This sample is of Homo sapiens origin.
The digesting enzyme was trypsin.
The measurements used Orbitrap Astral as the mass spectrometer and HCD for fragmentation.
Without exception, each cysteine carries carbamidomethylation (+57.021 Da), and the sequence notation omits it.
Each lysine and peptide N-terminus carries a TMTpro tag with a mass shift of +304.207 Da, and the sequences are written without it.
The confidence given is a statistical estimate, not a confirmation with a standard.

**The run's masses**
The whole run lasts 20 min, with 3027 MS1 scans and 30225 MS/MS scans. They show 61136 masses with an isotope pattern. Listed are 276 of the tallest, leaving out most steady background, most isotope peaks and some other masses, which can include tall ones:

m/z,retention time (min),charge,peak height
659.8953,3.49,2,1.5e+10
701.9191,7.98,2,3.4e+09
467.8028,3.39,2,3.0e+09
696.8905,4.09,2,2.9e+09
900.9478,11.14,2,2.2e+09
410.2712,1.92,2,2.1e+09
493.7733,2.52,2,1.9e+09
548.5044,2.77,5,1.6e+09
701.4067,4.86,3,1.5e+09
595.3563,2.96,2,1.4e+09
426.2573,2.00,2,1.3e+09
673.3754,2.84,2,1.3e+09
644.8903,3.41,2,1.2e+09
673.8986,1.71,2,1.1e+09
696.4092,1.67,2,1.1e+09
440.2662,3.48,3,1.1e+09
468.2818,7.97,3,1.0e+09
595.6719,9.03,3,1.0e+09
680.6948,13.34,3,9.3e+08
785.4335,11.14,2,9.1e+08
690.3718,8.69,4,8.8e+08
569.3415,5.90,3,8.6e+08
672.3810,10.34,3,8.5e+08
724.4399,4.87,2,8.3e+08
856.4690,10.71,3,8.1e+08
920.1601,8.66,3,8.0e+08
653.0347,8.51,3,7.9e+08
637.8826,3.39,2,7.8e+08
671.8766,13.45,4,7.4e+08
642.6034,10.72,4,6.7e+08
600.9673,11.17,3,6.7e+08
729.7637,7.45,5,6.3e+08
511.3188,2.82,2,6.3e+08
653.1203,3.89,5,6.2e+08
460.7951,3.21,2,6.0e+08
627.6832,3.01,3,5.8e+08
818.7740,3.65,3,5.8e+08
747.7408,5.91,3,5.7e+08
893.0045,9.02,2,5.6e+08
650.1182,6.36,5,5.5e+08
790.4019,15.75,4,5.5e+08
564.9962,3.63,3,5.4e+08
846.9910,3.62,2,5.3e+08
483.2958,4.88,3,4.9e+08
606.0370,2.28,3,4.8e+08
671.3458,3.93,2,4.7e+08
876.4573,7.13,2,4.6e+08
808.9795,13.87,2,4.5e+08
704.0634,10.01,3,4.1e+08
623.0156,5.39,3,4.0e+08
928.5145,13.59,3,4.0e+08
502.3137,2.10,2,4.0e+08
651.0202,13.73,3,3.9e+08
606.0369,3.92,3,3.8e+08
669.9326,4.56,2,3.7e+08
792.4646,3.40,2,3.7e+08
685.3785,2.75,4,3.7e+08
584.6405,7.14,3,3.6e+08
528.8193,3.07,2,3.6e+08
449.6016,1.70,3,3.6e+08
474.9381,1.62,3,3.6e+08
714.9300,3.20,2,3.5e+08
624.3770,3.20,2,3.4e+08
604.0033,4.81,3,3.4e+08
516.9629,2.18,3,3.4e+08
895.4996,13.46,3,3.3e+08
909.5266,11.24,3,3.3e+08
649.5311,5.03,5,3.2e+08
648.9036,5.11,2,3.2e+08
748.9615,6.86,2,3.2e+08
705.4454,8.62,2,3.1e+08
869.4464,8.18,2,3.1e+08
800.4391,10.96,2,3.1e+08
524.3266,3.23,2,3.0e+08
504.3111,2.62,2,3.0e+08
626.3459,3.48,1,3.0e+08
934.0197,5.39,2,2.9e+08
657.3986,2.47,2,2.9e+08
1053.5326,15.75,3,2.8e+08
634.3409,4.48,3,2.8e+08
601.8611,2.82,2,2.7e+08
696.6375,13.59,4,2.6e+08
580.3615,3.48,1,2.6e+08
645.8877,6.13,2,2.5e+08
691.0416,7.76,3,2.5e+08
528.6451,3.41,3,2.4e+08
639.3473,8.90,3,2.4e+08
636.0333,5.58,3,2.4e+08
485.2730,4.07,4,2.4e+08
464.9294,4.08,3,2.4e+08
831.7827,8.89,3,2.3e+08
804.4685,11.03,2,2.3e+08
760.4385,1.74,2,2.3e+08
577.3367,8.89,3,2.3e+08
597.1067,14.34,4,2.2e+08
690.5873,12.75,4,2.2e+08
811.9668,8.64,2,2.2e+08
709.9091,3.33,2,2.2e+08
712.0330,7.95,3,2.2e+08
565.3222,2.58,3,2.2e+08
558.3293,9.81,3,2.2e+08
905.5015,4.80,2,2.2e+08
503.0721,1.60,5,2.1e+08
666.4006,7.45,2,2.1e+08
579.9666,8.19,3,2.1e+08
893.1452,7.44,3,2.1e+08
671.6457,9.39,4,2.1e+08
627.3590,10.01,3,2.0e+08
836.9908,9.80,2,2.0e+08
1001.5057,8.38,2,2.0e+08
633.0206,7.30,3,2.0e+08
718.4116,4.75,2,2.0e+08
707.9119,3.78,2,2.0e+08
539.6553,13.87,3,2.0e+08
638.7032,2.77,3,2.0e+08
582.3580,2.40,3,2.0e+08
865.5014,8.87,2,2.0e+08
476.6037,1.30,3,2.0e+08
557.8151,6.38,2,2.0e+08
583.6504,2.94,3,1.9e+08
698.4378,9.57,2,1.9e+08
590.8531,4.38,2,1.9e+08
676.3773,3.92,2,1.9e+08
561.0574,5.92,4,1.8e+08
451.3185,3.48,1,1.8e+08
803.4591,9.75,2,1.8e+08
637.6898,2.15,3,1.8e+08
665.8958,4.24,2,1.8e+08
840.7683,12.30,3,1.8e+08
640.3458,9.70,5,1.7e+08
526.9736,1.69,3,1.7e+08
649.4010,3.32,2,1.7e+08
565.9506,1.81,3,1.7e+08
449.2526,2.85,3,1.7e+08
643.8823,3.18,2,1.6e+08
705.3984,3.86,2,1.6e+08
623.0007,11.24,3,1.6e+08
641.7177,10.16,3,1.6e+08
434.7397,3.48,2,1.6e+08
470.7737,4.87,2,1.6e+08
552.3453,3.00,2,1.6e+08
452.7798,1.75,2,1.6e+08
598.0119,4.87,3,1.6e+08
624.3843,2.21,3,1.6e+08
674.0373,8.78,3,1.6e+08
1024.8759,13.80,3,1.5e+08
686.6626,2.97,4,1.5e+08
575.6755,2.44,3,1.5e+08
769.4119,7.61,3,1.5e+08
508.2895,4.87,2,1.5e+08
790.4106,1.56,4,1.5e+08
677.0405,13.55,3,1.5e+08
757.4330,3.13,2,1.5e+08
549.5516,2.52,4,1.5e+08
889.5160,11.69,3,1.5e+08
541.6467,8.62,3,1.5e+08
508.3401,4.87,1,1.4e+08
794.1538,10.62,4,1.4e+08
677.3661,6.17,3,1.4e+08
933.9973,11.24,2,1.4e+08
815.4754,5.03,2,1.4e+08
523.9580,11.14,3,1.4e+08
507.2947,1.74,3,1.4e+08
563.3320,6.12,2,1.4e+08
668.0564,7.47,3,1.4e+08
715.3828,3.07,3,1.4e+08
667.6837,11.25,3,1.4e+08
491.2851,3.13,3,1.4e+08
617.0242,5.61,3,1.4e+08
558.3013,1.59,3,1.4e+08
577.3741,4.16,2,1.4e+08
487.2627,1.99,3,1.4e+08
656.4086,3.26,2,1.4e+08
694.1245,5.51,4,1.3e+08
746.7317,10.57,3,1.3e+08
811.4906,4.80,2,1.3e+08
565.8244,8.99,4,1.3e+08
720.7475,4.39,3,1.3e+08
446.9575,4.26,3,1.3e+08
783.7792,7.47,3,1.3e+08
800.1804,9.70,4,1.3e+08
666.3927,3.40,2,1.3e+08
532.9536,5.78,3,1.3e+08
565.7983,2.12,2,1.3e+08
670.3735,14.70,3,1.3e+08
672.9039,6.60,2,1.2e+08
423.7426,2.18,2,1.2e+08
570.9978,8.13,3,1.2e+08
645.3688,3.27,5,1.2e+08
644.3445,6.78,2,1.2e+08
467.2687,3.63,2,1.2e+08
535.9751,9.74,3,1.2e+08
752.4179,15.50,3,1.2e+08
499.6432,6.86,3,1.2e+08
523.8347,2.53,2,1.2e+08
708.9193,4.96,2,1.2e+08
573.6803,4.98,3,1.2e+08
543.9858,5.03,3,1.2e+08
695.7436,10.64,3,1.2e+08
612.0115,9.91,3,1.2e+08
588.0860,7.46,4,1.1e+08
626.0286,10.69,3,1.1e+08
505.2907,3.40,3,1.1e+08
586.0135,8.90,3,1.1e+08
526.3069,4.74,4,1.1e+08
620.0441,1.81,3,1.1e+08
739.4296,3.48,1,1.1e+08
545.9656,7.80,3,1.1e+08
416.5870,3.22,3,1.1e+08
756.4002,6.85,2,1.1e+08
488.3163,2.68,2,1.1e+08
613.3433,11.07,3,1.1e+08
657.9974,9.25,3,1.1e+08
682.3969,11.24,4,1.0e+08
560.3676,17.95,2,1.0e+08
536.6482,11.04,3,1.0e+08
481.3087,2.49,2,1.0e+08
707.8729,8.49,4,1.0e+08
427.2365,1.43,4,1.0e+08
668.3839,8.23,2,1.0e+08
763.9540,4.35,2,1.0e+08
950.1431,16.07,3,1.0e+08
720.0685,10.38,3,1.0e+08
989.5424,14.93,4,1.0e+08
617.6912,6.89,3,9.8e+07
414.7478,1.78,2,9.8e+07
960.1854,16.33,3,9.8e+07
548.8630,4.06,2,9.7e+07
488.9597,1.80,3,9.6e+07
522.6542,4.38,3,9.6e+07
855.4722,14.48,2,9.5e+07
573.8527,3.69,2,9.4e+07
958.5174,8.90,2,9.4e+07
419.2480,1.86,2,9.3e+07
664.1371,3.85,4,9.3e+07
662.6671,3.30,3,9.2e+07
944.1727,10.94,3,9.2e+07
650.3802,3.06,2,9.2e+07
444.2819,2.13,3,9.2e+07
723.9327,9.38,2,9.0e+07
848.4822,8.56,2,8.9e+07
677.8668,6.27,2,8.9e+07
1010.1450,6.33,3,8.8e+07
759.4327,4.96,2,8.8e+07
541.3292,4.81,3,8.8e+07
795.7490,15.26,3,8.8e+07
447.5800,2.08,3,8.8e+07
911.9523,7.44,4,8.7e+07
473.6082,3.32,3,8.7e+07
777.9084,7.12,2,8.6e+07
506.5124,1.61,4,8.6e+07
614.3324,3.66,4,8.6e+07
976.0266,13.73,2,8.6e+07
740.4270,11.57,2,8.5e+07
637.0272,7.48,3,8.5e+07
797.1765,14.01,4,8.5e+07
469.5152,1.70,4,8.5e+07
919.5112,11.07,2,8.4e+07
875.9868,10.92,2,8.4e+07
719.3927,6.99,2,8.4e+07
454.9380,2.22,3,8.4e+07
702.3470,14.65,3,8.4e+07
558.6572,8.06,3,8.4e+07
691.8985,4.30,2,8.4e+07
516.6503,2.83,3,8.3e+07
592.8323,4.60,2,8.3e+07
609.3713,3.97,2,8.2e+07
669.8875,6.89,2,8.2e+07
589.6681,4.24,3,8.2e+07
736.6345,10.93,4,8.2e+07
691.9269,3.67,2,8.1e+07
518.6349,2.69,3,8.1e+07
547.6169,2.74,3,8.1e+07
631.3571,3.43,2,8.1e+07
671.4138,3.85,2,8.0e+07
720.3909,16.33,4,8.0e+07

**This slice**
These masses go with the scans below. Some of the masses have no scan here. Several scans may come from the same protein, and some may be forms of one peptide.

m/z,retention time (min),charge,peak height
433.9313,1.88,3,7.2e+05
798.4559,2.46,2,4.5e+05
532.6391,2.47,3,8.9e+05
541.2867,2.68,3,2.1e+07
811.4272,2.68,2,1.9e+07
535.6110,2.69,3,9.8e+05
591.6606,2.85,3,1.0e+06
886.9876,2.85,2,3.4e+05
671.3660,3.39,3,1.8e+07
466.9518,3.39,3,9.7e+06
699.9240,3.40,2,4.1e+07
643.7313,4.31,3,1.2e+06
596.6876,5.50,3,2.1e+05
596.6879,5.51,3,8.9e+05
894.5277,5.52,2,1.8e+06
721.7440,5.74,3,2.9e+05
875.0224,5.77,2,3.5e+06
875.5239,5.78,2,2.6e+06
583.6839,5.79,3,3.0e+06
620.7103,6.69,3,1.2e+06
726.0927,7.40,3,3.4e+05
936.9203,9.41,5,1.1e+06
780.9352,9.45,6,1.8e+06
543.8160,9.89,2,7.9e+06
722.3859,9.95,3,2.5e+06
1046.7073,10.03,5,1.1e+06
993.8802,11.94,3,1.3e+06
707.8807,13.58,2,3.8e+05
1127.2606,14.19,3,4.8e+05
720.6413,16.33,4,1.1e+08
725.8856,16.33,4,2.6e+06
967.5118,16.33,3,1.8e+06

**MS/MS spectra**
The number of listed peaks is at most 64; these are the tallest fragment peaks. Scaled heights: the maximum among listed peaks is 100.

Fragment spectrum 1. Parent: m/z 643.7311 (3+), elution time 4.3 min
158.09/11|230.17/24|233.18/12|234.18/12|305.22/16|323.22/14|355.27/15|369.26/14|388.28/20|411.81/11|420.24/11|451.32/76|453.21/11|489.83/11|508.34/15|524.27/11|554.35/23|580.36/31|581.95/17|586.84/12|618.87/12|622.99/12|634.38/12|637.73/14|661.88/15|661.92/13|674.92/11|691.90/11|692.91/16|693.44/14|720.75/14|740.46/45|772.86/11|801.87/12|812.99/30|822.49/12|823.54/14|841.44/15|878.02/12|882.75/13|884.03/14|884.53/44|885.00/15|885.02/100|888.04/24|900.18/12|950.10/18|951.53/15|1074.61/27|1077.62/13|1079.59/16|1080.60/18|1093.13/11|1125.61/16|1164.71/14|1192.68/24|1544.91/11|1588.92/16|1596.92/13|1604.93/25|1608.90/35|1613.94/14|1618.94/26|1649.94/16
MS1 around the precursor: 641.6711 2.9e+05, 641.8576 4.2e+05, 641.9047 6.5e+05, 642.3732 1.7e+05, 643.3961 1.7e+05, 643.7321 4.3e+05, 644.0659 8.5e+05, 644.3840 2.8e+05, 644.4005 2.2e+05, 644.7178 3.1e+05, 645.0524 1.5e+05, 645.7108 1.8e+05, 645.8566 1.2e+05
Annotation:
451.32 y(1) +K
580.36 y(2) +E
693.44 y(3) +I
822.49 y(4) +E
951.53 y(5) +E
1079.59 y(6) +Q
1192.68 y(7) +L
369.26 b(1) 2+ +K
489.83 b(3) 2+ +LQ
554.35 b(4) 2+ +E
618.87 b(5) 2+ +E
637.73 p-H2O 3+
305.22 whole tag
1080.60 y(6) M+1
Matches:
1. KLQEEIEK (prob. 0.65)
2. KIQEELEK (prob. 0.15)
3. KIQEEIEK (prob. 0.15)
Source protein: GRIP and coiled-coil domain-containing protein 2 (GCC2, Q8IWJ2) (or a close relative)

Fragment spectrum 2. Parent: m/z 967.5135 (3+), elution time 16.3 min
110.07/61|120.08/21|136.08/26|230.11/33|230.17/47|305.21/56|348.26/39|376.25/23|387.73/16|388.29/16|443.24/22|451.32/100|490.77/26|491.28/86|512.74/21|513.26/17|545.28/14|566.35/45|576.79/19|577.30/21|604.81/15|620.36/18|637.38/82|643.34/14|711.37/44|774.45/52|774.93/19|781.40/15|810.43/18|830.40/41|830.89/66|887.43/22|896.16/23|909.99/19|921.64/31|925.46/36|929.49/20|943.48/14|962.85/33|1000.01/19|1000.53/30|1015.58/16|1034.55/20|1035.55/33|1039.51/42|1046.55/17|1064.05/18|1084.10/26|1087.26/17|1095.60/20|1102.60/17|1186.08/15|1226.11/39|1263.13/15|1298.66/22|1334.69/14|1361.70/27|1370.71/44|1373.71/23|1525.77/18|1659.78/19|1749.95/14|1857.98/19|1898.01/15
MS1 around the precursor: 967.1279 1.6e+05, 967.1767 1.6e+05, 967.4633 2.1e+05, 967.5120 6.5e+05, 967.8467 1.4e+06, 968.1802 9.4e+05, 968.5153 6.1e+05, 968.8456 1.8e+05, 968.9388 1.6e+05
Annotation:
451.32 y(1) +K
566.35 y(2) +D
637.38 y(3) +A
774.45 y(4) +H
387.73 y(4) 2+
1015.58 y(6) +LQ
774.93 y(11) 2+
1095.60 y(17) 2+
1263.13 y(20) 2+ +DGY
376.25 b(1) +A
491.28 b(2) +D
711.37 b(4) +GY
810.43 b(5) +V
925.46 b(6) +D
1039.51 b(7) +N
1659.78 b(13)
620.36 y(3)-NH3
443.24 y(5)-NH3 2+
348.26 a(1)
110.07 imm(H)
136.08 imm(Y)
305.21 whole tag
Matches:
1. ADGYVDNLAEAVDLLLQHADK with a sodium ion in place of a proton (+21.982 Da); the site is not settled (prob. 0.90)
Source protein: Phospholysine phosphohistidine inorganic pyrophosphate phosphatase (LHPP, Q9H008)

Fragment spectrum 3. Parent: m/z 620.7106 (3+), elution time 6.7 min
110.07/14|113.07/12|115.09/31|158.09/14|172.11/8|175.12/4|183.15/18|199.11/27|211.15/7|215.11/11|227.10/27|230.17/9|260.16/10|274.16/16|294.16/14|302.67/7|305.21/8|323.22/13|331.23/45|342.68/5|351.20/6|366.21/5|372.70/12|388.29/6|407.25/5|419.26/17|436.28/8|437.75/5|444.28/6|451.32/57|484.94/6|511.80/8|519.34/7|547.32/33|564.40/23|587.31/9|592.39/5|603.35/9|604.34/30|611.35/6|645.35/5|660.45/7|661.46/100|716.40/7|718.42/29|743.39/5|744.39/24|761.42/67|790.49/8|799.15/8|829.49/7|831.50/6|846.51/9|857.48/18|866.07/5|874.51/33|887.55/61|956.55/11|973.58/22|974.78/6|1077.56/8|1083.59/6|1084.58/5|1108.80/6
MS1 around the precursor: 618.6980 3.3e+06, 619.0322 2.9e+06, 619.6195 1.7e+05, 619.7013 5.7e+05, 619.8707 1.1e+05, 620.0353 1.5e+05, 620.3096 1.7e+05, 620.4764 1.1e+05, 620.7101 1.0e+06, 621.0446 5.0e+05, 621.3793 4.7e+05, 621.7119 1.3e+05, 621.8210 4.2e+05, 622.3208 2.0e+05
Annotation:
451.32 y(1) +K
564.40 y(2) +L
661.46 y(3) +P
331.23 y(3) 2+
790.49 y(4) +E
887.55 y(5) +P
444.28 y(5) 2+
419.26 b(1) +N
547.32 b(2) +Q
604.34 b(3) +G
761.42 b(4) +R[Deamidated]
874.51 b(5) +I
437.75 b(5) 2+
973.58 b(6) +V
587.31 b(3)-NH3
744.39 b(4)-NH3
372.70 b(4)-NH3 2+
857.48 b(5)-NH3
956.55 b(6)-NH3
846.51 a(5)
183.15 int PL-CO
199.11 int PE-CO
211.15 int PL
215.11 int GR[Deamidated]
227.10 int PE
305.21 whole tag
Matches:
1. NQGR[Deamidated]IVPEPLK (prob. 0.90)
Source protein: Microtubule-associated protein 6 (MAP6, Q96JE9)

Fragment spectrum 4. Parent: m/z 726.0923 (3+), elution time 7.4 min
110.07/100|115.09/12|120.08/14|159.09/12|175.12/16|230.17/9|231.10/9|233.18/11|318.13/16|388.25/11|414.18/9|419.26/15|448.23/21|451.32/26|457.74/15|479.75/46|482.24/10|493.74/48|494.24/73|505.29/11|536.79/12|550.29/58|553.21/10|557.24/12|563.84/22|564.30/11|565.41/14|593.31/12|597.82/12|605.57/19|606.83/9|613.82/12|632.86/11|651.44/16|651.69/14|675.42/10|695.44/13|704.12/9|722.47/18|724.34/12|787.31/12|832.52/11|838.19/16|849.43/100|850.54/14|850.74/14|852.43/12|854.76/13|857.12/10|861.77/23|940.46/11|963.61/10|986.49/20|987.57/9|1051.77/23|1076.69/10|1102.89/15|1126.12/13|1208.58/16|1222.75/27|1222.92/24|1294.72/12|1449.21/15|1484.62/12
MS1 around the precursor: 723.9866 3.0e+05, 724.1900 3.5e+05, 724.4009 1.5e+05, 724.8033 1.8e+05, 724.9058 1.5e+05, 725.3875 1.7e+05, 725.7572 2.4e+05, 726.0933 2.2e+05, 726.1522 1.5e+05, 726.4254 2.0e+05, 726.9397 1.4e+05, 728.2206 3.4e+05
Annotation:
451.32 y(1) +K
651.44 y(3) +SL
722.47 y(4) +A
850.54 y(5) +Q
963.61 y(6) +L
1076.69 y(7) +I
849.43 b(5)
986.49 b(6) +H
493.74 b(6) 2+
550.29 b(7) 2+ +L
606.83 b(8) 2+ +I
832.52 y(5)-H2O
597.82 b(8)-H2O 2+
110.07 imm(H)
494.24 b(6) 2+ M+1
Matches:
1. QAETDHLILQASLK via the M+1 peak (prob. 0.99)
Source protein: GRIP and coiled-coil domain-containing protein 2 (GCC2, Q8IWJ2)

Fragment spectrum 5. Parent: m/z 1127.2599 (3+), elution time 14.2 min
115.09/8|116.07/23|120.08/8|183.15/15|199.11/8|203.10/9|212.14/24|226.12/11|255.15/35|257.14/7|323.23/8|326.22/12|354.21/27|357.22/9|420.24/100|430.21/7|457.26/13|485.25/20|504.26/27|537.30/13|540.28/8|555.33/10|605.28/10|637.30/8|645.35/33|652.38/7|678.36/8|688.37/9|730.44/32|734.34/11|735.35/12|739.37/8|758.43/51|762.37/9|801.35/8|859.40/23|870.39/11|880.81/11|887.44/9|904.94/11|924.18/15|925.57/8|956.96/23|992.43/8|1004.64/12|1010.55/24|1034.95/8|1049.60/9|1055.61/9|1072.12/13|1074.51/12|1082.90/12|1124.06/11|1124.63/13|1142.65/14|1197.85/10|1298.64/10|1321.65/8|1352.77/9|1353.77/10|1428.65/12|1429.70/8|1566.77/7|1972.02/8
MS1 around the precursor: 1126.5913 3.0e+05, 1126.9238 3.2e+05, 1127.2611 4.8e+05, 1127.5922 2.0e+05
Annotation:
116.07 y(1) +P
203.10 y(2) +S
1428.65 y(13)
420.24 b(1) +D
645.35 b(3) +PQ
758.43 b(4) +L
1055.61 b(7) +PTV
1142.65 b(8) +S
1352.77 b(10) +PL
762.37 y(14)-H2O 2+
1124.63 b(8)-H2O
730.44 a(4)
537.30 int PQLPT
1353.77 b(10) M+1
Matches:
1. DPQLPTVSPLPRVMIPTAPHTEYIESSP via the M+3 peak (prob. 0.90)
Source protein: Microtubule-associated protein 6 (MAP6, Q96JE9)

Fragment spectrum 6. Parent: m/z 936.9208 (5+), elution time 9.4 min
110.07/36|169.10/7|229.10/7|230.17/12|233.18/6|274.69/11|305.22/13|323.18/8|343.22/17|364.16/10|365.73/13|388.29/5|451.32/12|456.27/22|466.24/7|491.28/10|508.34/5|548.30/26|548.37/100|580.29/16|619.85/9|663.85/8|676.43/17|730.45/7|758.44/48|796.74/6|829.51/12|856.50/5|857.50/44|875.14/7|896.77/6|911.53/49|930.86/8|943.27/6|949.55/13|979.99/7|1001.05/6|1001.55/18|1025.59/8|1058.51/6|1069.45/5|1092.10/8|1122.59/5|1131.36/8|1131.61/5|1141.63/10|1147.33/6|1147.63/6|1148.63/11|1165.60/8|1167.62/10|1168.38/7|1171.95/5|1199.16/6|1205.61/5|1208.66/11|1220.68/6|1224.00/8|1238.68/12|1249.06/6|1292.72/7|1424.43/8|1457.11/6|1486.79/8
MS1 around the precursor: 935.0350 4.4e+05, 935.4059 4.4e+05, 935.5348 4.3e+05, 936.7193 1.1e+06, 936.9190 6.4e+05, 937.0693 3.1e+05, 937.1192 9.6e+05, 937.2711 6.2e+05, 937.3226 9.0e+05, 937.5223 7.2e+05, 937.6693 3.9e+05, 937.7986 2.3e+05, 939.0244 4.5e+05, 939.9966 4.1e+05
Annotation:
451.32 y(1) +K
548.37 y(2) +P
274.69 y(2) 2+
343.22 y(3) 2+ +H
911.53 y(5) +PE
456.27 y(5) 2+
1141.63 y(7) +MV
1238.68 y(8) +P
619.85 y(8) 2+
1199.16 y(16) 2+
491.28 b(2) +GE
548.30 b(3) +G
758.44 b(5) +PI
857.50 b(6) +V
1025.59 b(8) +PA
949.55 b(13) 2+
1092.10 b(16) 2+ +GPM
1220.68 b(19) 2+ +VSA
1147.63 b(25) 3+
730.45 a(5)
829.51 a(6)
169.10 int PA
229.10 int PM
364.16 int PEH
1001.55 int PIKDQD
110.07 imm(H)
305.22 whole tag
Matches:
1. GEGPIVPAPVKDEGPMVSAPIKDQDPMVPEHPK via the M+2 peak (prob. 0.90)
Source protein: Microtubule-associated protein 6 (MAP6, Q96JE9)

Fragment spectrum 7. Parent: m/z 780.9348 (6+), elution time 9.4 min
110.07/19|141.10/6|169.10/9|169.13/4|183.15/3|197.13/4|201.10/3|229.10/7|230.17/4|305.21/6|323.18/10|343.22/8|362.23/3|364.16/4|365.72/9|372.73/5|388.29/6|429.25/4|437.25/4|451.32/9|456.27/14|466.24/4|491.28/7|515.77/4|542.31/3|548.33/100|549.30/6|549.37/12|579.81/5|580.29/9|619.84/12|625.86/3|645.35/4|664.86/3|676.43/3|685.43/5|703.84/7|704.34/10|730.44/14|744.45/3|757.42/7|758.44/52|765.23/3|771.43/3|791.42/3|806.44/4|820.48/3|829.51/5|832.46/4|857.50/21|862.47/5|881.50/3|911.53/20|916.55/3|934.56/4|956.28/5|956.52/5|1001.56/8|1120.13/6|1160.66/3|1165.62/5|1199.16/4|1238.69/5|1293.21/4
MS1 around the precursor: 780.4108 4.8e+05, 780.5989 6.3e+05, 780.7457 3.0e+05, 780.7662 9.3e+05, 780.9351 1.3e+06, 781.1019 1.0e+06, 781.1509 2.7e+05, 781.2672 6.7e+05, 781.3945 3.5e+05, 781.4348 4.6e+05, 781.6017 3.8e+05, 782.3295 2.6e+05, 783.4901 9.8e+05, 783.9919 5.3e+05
Annotation:
451.32 y(1) +K
685.43 y(3) +HP
343.22 y(3) 2+
911.53 y(5) +PE
456.27 y(5) 2+
1238.69 y(8) +PMV
619.84 y(8) 2+
1120.13 y(14) 2+
1199.16 y(16) 2+ +SA
362.23 b(1) +G
491.28 b(2) +E
645.35 b(4) +GP
758.44 b(5) +I
857.50 b(6) +V
730.44 a(5)
829.51 a(6)
364.16 int PEH
744.45 int PVKD
791.42 int KDQD
1001.56 int PIKDQD
110.07 imm(H)
305.21 whole tag
Matches:
1. GEGPIVPAPVKDEGPMVSAPIKDQDPMVPEHPK via the M+2 peak (prob. 0.90)
Source protein: Microtubule-associated protein 6 (MAP6, Q96JE9)

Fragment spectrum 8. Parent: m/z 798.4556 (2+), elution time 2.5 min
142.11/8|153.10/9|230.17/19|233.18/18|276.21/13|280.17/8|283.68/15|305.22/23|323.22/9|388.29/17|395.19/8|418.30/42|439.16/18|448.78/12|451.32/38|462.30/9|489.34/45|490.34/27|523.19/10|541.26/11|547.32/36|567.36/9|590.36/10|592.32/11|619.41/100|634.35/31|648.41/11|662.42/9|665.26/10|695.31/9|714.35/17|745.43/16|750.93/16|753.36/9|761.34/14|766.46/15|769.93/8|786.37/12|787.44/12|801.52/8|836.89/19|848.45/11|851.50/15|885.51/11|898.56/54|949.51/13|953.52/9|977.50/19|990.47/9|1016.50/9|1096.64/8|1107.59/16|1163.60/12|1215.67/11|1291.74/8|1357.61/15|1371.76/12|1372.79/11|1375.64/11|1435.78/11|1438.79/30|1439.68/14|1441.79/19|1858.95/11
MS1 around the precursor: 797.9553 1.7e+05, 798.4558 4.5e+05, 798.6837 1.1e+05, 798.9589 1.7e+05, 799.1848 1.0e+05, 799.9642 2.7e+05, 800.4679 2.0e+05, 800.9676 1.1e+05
Annotation:
451.32 y(1) +K
619.41 y(3) +PA
547.32 b(2) +NQ
634.35 b(3) +S
977.50 b(6) +PM[Oxidation]V
801.52 y(5)-CH4SO
898.56 y(6)-CH4SO
949.51 a(6)
766.46 p-CH4SO 2+
Matches:
1. NQSPM[Oxidation]VPAK (prob. 0.95)
Source protein: Microtubule-associated protein 6 (MAP6, Q96JE9)

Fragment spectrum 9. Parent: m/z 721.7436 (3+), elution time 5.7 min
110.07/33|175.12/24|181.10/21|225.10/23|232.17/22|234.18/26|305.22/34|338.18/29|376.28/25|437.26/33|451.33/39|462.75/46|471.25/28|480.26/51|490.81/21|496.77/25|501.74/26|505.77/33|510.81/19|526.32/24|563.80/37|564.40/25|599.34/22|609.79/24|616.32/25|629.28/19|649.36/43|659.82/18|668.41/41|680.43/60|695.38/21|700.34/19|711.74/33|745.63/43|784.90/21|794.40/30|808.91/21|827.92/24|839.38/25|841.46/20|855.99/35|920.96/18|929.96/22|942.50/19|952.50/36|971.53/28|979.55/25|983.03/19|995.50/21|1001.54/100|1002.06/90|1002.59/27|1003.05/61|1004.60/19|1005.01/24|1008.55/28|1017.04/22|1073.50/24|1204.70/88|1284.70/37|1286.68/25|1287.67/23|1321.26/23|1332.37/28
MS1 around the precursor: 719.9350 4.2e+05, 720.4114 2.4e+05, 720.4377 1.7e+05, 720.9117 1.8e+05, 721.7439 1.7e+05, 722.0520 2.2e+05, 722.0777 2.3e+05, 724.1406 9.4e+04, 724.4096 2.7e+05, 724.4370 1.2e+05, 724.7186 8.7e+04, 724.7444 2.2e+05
Annotation:
175.12 y(1) +R
668.41 y(6)
1204.70 y(11)
480.26 b(6) 2+
649.36 b(9) 2+ +PQL
841.46 b(13) 2+
Matches:
1. TQGPRDPQLPTVSPLPR (prob. 0.90)
Source protein: Microtubule-associated protein 6 (MAP6, Q96JE9)

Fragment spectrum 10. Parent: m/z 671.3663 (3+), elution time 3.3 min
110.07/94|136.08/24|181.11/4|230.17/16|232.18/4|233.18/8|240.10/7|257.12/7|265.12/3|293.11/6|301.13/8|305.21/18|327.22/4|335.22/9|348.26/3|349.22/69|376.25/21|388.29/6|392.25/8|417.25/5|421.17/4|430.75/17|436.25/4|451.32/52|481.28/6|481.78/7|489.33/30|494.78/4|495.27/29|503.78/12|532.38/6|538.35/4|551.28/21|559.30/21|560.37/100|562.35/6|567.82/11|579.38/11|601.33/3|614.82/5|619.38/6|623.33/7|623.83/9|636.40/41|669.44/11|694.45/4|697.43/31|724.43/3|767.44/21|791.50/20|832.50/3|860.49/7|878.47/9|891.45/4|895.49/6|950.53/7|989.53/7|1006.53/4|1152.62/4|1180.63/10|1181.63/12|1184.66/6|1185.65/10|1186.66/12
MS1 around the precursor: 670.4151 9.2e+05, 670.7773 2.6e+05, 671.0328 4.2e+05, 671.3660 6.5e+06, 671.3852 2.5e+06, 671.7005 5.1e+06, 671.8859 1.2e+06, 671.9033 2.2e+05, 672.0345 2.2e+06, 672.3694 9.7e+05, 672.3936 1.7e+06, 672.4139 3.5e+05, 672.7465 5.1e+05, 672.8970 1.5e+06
Annotation:
451.32 y(1) +K
579.38 y(2) +Q
636.40 y(3) +G
767.44 y(4) +M
895.49 y(5) +Q
376.25 b(1) +A
489.33 b(2) +I
560.37 b(3) +A
697.43 b(4) +H
349.22 b(4) 2+
860.49 b(5) +Y
430.75 b(5) 2+
989.53 b(6) +E
495.27 b(6) 2+
559.30 b(7) 2+ +Q
623.33 b(8) 2+ +Q
562.35 y(2)-NH3
619.38 y(3)-NH3
878.47 y(5)-NH3
1006.53 y(6)-NH3
614.82 b(8)-NH3 2+
348.26 a(1)
532.38 a(3)
669.44 a(4)
832.50 a(5)
257.12 int QQ
265.12 int YE-CO
293.11 int YE
301.13 int HY
421.17 int YEQ
110.07 imm(H)
136.08 imm(Y)
305.21 whole tag
623.83 b(8) 2+ M+1
Matches:
1. AIAHYEQQMGQK (prob. 0.99)
Source protein: Guanylate-binding protein 2 (GBP2, P32456) (or a close relative)

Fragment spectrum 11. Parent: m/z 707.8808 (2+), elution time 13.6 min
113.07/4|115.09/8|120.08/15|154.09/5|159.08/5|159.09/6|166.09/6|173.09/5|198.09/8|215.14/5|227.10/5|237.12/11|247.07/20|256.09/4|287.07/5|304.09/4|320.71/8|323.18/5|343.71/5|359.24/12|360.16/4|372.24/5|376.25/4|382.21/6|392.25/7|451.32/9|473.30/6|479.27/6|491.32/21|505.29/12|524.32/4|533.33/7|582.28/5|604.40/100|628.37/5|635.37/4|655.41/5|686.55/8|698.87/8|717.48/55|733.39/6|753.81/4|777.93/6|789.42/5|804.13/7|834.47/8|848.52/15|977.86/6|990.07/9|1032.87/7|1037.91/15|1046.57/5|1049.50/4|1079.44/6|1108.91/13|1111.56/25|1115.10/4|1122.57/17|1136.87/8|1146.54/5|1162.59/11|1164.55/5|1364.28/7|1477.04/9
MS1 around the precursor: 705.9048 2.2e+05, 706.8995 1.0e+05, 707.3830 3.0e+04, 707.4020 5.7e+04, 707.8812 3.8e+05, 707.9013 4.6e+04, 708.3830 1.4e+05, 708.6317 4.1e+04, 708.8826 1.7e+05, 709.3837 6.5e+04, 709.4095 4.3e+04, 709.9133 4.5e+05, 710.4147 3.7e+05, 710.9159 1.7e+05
Annotation:
166.09 y(1) +F
237.12 y(2) +A
392.25 b(1) +S
491.32 b(2) +V
604.40 b(3) +L
717.48 b(4) +I
848.52 b(5) +M
473.30 b(2)-H2O
698.87 p-H2O 2+
304.09 int MDG
360.16 int IMD
120.08 imm(F)
Matches:
1. SVLIMDGASAF (prob. 0.99)
Source protein: Quinone oxidoreductase-like protein 1 (CRYZL1, O95825)

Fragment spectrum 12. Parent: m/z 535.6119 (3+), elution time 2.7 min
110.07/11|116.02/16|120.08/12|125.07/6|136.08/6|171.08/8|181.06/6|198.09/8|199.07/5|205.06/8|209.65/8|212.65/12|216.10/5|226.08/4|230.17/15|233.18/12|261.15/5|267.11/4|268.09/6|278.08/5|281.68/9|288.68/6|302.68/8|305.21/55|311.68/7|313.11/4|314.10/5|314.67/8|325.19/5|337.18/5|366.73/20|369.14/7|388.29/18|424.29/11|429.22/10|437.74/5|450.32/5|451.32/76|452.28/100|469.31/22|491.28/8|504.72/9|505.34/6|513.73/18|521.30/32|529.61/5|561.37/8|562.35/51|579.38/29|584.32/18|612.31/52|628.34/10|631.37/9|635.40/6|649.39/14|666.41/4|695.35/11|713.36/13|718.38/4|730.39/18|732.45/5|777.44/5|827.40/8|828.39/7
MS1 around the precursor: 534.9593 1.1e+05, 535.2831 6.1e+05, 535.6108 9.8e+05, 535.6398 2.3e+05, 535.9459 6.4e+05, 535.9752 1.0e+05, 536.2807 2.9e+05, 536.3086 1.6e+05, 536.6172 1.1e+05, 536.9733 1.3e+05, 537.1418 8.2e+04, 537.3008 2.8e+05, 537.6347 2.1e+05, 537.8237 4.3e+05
Annotation: nothing assigned
Matches: no confident match

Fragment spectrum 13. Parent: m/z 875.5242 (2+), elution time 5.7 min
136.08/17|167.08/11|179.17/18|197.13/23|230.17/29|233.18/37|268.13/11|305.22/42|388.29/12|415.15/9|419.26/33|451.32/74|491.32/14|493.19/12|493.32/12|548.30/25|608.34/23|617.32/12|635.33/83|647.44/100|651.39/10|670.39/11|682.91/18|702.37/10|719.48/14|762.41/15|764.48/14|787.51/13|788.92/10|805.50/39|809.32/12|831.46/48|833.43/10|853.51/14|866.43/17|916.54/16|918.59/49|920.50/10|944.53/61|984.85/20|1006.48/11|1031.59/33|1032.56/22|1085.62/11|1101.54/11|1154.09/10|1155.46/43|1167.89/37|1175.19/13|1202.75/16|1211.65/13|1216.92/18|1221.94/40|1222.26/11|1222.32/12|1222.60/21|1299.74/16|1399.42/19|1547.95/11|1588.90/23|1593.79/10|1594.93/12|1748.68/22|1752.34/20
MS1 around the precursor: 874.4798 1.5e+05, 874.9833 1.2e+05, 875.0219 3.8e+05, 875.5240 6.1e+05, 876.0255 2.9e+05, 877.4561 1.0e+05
Annotation:
451.32 y(1) +K
647.44 y(3) +PV
805.50 y(5) +SA
918.59 y(6) +I
419.26 b(1) +N
548.30 b(2) +E
635.33 b(3) +S
831.46 b(5) +PV
944.53 b(6) +I
787.51 y(5)-H2O
617.32 b(3)-H2O
916.54 a(6)
305.22 whole tag
Matches:
1. NESPVISAPVK via the M+1 peak (prob. 0.99)
Source protein: Microtubule-associated protein 6 (MAP6, Q96JE9)

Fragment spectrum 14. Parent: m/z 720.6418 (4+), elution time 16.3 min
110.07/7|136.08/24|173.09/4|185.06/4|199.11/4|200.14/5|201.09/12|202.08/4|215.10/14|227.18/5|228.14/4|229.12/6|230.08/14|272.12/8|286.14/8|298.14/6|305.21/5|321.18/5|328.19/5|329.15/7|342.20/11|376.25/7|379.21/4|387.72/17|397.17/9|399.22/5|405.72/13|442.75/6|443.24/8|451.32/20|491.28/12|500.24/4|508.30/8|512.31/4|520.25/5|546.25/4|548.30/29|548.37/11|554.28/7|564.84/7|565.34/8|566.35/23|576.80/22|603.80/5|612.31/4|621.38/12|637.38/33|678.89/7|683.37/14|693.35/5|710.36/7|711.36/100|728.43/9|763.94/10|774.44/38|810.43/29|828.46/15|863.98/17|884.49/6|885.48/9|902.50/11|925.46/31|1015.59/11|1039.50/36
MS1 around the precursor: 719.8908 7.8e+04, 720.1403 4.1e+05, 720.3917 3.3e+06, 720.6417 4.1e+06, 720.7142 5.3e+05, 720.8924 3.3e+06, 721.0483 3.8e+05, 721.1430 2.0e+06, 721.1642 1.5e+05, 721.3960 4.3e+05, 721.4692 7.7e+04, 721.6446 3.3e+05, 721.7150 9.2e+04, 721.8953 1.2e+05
Annotation:
451.32 y(1) +K
566.35 y(2) +D
637.38 y(3) +A
774.44 y(4) +H
387.72 y(4) 2+
902.50 y(5) +Q
1015.59 y(6) +L
508.30 y(6) 2+
564.84 y(7) 2+ +L
621.38 y(8) 2+ +L
678.89 y(9) 2+ +D
728.43 y(10) 2+ +V
763.94 y(11) 2+ +A
828.46 y(12) 2+ +E
863.98 y(13) 2+ +A
376.25 b(1) +A
491.28 b(2) +D
548.30 b(3) +G
711.36 b(4) +Y
810.43 b(5) +V
925.46 b(6) +D
1039.50 b(7) +N
379.21 y(4)-NH3 2+
884.49 y(5)-H2O
885.48 y(5)-NH3
442.75 y(5)-H2O 2+
443.24 y(5)-NH3 2+
693.35 b(4)-H2O
683.37 a(4)
173.09 int AE-CO
200.14 int NL-CO
201.09 int AE
202.08 int DN-CO
215.10 int VD
227.18 int LL
228.14 int NL
229.12 int DL
230.08 int DN
272.12 int AEA
286.14 int AVD
328.19 int VDL
329.15 int VDN
342.20 int DLL
399.22 int AVDL
110.07 imm(H)
136.08 imm(Y)
305.21 whole tag
565.34 y(7) 2+ M+1
Matches:
1. ADGYVDNLAEAVDLLLQHADK via the M+1 peak (prob. 0.99)
Source protein: Phospholysine phosphohistidine inorganic pyrophosphate phosphatase (LHPP, Q9H008)

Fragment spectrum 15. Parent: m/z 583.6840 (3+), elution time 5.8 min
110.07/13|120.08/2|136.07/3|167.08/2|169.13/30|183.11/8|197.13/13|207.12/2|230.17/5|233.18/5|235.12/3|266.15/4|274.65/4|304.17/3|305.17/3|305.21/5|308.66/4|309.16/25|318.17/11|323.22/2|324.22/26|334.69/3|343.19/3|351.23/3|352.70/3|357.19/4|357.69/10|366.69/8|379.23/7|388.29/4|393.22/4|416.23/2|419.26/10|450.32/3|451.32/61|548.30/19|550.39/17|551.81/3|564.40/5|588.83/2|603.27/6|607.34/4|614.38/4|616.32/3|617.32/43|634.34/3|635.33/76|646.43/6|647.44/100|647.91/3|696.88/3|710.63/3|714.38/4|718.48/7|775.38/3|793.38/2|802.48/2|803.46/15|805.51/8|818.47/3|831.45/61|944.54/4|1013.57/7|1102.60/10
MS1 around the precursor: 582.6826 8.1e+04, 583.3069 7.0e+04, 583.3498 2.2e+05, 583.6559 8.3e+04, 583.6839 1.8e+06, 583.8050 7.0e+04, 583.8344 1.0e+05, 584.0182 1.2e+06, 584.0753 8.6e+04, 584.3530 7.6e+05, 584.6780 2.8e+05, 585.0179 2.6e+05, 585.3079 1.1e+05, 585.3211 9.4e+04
Annotation:
451.32 y(1) +K
550.39 y(2) +V
647.44 y(3) +P
324.22 y(3) 2+
718.48 y(4) +A
805.51 y(5) +S
419.26 b(1) +N
548.30 b(2) +E
635.33 b(3) +S
831.45 b(5) +PV
944.54 b(6) +I
1102.60 b(8) +SA
617.32 b(3)-H2O
714.38 b(4)-H2O
1013.57 b(7)-H2O
607.34 a(3)
803.46 a(5)
169.13 int PV-CO
197.13 int PV
305.21 whole tag
Matches:
1. NESPVISAPVK (prob. 0.99)
Source protein: Microtubule-associated protein 6 (MAP6, Q96JE9)

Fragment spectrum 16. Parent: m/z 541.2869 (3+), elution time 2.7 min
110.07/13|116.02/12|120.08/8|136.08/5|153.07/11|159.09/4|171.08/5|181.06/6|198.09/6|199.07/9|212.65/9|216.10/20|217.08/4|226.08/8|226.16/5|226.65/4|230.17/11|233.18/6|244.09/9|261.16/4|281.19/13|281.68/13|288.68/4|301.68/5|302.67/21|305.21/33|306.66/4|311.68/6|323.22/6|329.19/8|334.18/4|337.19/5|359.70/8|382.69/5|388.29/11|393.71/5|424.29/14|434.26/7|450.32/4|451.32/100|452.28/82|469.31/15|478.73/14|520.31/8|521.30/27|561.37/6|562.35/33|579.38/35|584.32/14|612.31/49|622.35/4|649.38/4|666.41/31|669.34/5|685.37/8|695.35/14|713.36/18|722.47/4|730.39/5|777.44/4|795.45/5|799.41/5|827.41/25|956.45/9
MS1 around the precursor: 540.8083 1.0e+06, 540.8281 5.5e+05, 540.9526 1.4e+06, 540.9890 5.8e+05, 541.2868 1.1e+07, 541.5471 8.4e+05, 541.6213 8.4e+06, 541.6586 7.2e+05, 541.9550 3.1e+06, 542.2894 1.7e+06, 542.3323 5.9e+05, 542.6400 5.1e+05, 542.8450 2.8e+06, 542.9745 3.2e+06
Annotation:
451.32 y(1) +K
226.16 y(1) 2+
579.38 y(2) +Q
666.41 y(3) +S
795.45 y(4) +E
452.28 b(1) +F
612.31 b(2) +C
713.36 b(3) +T
827.41 b(4) +N
956.45 b(5) +E
561.37 y(2)-H2O
562.35 y(2)-NH3
281.68 y(2)-NH3 2+
649.38 y(3)-NH3
777.44 y(4)-H2O
695.35 b(3)-H2O
424.29 a(1)
584.32 a(2)
685.37 a(3)
799.41 a(4)
198.09 int TN-H2O
199.07 int ES-H2O
216.10 int TN
217.08 int ES
226.08 int NE-H2O
244.09 int NE
120.08 imm(F)
305.21 whole tag
Matches:
1. FCTNESQK (prob. 0.99)
Source protein: Phospholysine phosphohistidine inorganic pyrophosphate phosphatase (LHPP, Q9H008)

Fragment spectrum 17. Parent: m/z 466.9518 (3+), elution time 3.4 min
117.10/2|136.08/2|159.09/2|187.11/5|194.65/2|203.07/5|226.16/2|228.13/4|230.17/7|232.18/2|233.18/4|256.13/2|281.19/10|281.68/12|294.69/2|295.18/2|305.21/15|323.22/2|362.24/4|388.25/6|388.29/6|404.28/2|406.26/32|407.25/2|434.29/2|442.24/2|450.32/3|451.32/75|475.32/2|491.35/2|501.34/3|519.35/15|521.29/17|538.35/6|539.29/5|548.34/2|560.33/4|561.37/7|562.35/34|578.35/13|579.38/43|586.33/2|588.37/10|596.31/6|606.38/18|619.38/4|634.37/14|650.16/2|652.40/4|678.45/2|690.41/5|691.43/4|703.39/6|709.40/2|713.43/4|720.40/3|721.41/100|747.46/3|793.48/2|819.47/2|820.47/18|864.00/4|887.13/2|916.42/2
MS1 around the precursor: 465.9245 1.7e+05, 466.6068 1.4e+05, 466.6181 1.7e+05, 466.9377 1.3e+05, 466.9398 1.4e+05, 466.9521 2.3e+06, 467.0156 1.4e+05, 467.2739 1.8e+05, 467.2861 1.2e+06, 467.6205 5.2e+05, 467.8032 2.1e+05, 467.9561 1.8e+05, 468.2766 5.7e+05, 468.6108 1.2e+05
Annotation:
451.32 y(1) +K
226.16 y(1) 2+
579.38 y(2) +Q
678.45 y(3) +V
793.48 y(4) +D
406.26 b(1) +T
519.35 b(2) +L
606.38 b(3) +S
721.41 b(4) +D
820.47 b(5) +V
434.29 y(1)-NH3
561.37 y(2)-H2O
562.35 y(2)-NH3
281.68 y(2)-NH3 2+
501.34 b(2)-H2O
588.37 b(3)-H2O
703.39 b(4)-H2O
491.35 a(2)
203.07 int SD
228.13 int VQ
305.21 whole tag
Matches:
1. TLSDVQK (prob. 0.99)
Source protein: Choline transporter-like protein 1 (SLC44A1, Q8WWI5)

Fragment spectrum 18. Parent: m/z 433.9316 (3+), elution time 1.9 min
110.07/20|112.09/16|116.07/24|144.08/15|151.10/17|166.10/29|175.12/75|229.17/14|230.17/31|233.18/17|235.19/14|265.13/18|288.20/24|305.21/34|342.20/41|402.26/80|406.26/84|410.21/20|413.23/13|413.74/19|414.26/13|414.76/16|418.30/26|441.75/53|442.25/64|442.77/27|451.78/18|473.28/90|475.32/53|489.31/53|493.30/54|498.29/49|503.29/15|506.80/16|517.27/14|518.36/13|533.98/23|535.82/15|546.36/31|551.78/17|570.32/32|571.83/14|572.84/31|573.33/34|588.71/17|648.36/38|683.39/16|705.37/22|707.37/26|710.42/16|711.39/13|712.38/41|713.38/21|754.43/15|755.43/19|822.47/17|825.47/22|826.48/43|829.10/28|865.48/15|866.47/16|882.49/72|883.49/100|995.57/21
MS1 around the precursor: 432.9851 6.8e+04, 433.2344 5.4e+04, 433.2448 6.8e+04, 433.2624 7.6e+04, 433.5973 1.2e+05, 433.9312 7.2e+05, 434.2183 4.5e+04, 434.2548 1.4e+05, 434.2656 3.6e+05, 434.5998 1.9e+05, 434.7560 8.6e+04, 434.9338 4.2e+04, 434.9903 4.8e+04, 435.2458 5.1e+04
Annotation:
175.12 y(1) +R
402.26 y(3) +AR
754.43 y(6) +QLE[Dehydrated]
825.47 y(7) +A
413.23 y(7) 2+
882.49 y(8) +G
441.75 y(8) 2+
418.30 b(1) +L
475.32 b(2) +G
546.36 b(3) +A
865.48 y(8)-NH3
518.36 a(3)
112.09 imm(R-NH3)
305.21 whole tag
Matches:
1. LGAQLE[Dehydrated]ARR (prob. 0.85)
Source protein: Guanylate-binding protein 2 (GBP2, P32456)

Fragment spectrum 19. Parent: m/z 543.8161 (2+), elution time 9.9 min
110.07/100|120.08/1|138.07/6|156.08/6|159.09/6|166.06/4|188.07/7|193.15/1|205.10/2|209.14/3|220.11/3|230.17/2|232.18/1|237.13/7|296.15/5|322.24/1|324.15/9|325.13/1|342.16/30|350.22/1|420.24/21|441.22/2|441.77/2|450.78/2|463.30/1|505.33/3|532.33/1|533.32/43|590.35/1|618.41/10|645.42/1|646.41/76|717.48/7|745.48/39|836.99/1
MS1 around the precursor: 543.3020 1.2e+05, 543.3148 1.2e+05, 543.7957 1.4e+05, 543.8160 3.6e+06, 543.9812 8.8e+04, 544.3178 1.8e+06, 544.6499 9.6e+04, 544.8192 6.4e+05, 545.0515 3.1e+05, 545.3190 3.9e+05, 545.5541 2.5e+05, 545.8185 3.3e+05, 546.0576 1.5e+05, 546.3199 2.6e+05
Annotation: nothing assigned
Matches: unassigned

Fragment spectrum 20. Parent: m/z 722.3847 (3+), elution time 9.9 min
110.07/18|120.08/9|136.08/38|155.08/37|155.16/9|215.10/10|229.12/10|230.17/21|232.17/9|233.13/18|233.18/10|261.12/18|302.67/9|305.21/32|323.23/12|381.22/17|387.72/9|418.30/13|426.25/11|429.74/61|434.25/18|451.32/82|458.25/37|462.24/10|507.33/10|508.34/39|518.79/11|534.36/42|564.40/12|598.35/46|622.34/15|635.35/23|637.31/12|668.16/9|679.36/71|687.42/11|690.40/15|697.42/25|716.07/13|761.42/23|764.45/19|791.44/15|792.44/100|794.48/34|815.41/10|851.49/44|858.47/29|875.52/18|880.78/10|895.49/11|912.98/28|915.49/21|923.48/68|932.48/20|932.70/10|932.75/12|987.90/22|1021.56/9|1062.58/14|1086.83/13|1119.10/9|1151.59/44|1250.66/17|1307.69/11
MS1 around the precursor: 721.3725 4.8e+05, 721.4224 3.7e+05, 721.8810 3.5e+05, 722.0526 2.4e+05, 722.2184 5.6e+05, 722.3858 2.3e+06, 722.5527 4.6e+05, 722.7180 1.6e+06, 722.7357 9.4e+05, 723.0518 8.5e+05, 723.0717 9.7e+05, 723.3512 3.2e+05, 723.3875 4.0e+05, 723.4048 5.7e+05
Annotation:
451.32 y(1) +K
598.35 y(2) +M[Oxidation]
761.42 y(3) +Y
381.22 y(3) 2+
858.47 y(4) +P
429.74 y(4) 2+
915.49 y(5) +G
458.25 y(5) 2+
434.25 b(1) +E
622.34 b(3) +TS
679.36 b(4) +G
792.44 b(5) +L
923.48 b(6) +M
1151.59 b(8) +LD
1250.66 b(9) +V
1307.69 b(10) +G
534.36 y(2)-CH4SO
697.42 y(3)-CH4SO
794.48 y(4)-CH4SO
851.49 y(5)-CH4SO
426.25 y(5)-CH4SO 2+
764.45 a(5)
895.49 a(6)
155.08 int GP
215.10 int DV
229.12 int LD
233.13 int PY-CO
261.12 int PY
136.08 imm(Y)
305.21 whole tag
Matches:
1. ETSGLMLDVGPYM[Oxidation]K (prob. 0.99)
Source protein: Phospholysine phosphohistidine inorganic pyrophosphate phosphatase (LHPP, Q9H008)

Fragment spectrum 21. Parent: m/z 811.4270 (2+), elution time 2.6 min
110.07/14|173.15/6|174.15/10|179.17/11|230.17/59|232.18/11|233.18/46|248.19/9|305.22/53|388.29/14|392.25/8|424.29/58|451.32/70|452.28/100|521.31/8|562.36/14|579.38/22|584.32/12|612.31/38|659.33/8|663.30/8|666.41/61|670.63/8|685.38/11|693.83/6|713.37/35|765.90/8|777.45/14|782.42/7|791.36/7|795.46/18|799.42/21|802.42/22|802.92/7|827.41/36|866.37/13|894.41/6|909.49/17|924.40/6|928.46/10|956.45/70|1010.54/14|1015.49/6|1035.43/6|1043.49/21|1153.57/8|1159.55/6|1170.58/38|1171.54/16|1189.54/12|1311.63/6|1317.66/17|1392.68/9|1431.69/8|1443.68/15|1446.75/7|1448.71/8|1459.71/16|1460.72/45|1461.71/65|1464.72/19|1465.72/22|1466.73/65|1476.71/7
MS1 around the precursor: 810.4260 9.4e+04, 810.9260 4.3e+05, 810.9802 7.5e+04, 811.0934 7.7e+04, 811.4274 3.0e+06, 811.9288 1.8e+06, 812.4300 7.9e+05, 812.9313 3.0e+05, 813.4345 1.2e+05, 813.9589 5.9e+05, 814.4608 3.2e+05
The same neutral mass as scan 16, in a different charge state and at about the same time. Recurring here: scan 16's b(2), b(3), b(4), b(5), y(1), y(2), y(3) and y(4).
Annotation:
451.32 y(1) +K
579.38 y(2) +Q
666.41 y(3) +S
795.46 y(4) +E
909.49 y(5) +N
1010.54 y(6) +T
1170.58 y(7) +C
452.28 b(1) +F
612.31 b(2) +C
713.37 b(3) +T
827.41 b(4) +N
956.45 b(5) +E
1043.49 b(6) +S
1171.54 b(7) +Q
562.36 y(2)-NH3
777.45 y(4)-H2O
424.29 a(1)
584.32 a(2)
799.42 a(4)
1015.49 a(6)
802.42 p-H2O 2+
802.92 p-NH3 2+
305.22 whole tag
Matches:
1. FCTNESQK (prob. 0.99)
Source protein: Phospholysine phosphohistidine inorganic pyrophosphate phosphatase (LHPP, Q9H008)

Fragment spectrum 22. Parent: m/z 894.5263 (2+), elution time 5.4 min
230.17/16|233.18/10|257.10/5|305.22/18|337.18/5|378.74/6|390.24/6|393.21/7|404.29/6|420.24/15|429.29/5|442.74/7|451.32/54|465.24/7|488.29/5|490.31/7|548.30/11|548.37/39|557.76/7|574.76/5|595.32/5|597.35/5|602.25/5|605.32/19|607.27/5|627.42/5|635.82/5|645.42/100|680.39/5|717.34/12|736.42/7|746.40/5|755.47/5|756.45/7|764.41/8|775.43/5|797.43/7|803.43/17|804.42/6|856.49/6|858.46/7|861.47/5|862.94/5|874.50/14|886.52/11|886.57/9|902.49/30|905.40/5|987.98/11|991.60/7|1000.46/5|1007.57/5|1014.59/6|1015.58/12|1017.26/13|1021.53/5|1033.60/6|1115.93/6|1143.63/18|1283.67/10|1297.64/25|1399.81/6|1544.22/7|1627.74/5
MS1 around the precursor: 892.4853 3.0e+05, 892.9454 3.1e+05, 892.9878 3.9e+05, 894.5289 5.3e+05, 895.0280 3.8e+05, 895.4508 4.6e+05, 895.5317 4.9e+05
Annotation:
451.32 y(1) +K
548.37 y(2) +P
645.42 y(3) +P
886.57 y(5) +LQ
420.24 b(1) +D
548.30 b(2) +Q
605.32 b(3) +G
803.43 b(5) +PT
902.49 b(6) +V
1015.58 b(7) +L
1143.63 b(8) +Q
627.42 y(3)-H2O
755.47 y(4)-H2O
756.45 y(4)-NH3
775.43 a(5)
874.50 a(6)
Matches:
1. DQGPTVLQPPK (prob. 0.99)
Source protein: Microtubule-associated protein 6 (MAP6, Q96JE9)

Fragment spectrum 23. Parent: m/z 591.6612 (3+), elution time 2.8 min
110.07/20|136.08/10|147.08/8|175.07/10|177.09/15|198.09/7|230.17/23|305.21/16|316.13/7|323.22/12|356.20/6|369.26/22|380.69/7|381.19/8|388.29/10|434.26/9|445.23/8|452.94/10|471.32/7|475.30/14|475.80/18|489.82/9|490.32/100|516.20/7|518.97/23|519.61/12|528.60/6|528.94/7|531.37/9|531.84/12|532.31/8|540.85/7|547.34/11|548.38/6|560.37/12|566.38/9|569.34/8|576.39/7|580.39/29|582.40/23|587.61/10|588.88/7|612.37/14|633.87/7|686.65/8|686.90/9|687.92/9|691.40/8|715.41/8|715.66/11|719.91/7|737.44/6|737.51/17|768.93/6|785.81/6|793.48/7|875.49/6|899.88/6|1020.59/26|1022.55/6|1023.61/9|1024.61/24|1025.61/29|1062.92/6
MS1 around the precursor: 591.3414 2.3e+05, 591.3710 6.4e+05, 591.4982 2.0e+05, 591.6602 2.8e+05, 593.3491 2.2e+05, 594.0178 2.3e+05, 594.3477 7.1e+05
Annotation:
177.09 y(2) +SA
434.26 b(1) +E
547.34 b(2) +L
490.32 b(3) 2+ +K
612.37 b(5) 2+ +PM[Oxidation]
691.40 b(7) 2+ +AS
719.91 b(8) 2+ +G
316.13 int PM[Oxidation]A
305.21 whole tag
Matches:
1. ELKPM[Oxidation]ASGASSA (prob. 0.99)
Source protein: Choline transporter-like protein 1 (SLC44A1, Q8WWI5)

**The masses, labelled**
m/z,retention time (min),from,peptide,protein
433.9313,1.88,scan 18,LGAQLE[Dehydrated]ARR,GBP2
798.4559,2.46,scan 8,NQSPM[Oxidation]VPAK,MAP6
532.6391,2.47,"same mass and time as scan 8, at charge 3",NQSPM[Oxidation]VPAK,MAP6
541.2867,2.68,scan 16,FCTNESQK,LHPP
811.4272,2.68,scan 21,FCTNESQK,LHPP
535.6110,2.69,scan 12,no label,-
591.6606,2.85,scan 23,ELKPM[Oxidation]ASGASSA,SLC44A1
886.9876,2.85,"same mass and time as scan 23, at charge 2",ELKPM[Oxidation]ASGASSA,SLC44A1
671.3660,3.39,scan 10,AIAHYEQQMGQK,GBP2 (or a close relative)
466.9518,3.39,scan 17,TLSDVQK,SLC44A1
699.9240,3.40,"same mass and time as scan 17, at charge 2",TLSDVQK,SLC44A1
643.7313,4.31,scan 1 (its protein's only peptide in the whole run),KLQEEIEK (I or L uncertain),GCC2 (or a close relative) (rests on one peptide)
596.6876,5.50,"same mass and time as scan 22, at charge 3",DQGPTVLQPPK,MAP6
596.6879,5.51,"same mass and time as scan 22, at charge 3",DQGPTVLQPPK,MAP6
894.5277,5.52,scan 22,DQGPTVLQPPK,MAP6
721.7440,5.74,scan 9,TQGPRDPQLPTVSPLPR,MAP6
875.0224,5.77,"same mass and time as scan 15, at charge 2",NESPVISAPVK,MAP6
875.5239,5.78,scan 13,NESPVISAPVK via the M+1 peak,MAP6
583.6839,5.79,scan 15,NESPVISAPVK,MAP6
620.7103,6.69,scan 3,NQGR[Deamidated]IVPEPLK,MAP6
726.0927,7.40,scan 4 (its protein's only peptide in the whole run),QAETDHLILQASLK via the M+1 peak,GCC2 (rests on one peptide)
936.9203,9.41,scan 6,GEGPIVPAPVKDEGPMVSAPIKDQDPMVPEHPK via the M+2 peak,MAP6
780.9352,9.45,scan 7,GEGPIVPAPVKDEGPMVSAPIKDQDPMVPEHPK via the M+2 peak,MAP6
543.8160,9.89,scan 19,no label,-
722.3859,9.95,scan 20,ETSGLMLDVGPYM[Oxidation]K,LHPP
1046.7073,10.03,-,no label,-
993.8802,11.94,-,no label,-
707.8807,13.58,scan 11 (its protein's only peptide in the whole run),SVLIMDGASAF,CRYZL1 (rests on one peptide)
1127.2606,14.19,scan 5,DPQLPTVSPLPRVMIPTAPHTEYIESSP via the M+3 peak,MAP6
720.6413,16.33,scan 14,ADGYVDNLAEAVDLLLQHADK via the M+1 peak,LHPP
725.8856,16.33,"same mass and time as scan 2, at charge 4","ADGYVDNLAEAVDLLLQHADK and a sodium ion in place of a proton (+21.982 Da), position not fixed by the fragments",LHPP
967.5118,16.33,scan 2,ADGYVDNLAEAVDLLLQHADK + a sodium ion in place of a proton (+21.982 Da) (site open),LHPP

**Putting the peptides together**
- Scans 1 and 4: 2 peptides of GRIP and coiled-coil domain-containing protein 2 (GCC2, Q8IWJ2). These scans cover residues 182-189 and 1237-1250 of its 1684 residues. 1 of the peptides could also come from a close relative.
- Scans 2, 14, 16, 20 and 21: 3 peptides of Phospholysine phosphohistidine inorganic pyrophosphate phosphatase (LHPP, Q9H008). These scans cover residues 52-59, 161-174 and 250-270 of its 270 residues.
- Scans 3, 5, 6, 7, 8, 9, 13, 15 and 22: 7 peptides of Microtubule-associated protein 6 (MAP6, Q96JE9). These scans cover residues 517-527, 539-547, 616-648, 726-747 and 781-813 of its 813 residues.
- Scans 10 and 18: 2 peptides of Guanylate-binding protein 2 (GBP2, P32456). These scans cover residues 329-340 and 382-390 of its 591 residues. 1 of the peptides could also come from a close relative.
- Scans 17 and 23: 2 peptides of Choline transporter-like protein 1 (SLC44A1, Q8WWI5). These scans cover residues 124-130 and 646-657 of its 657 residues.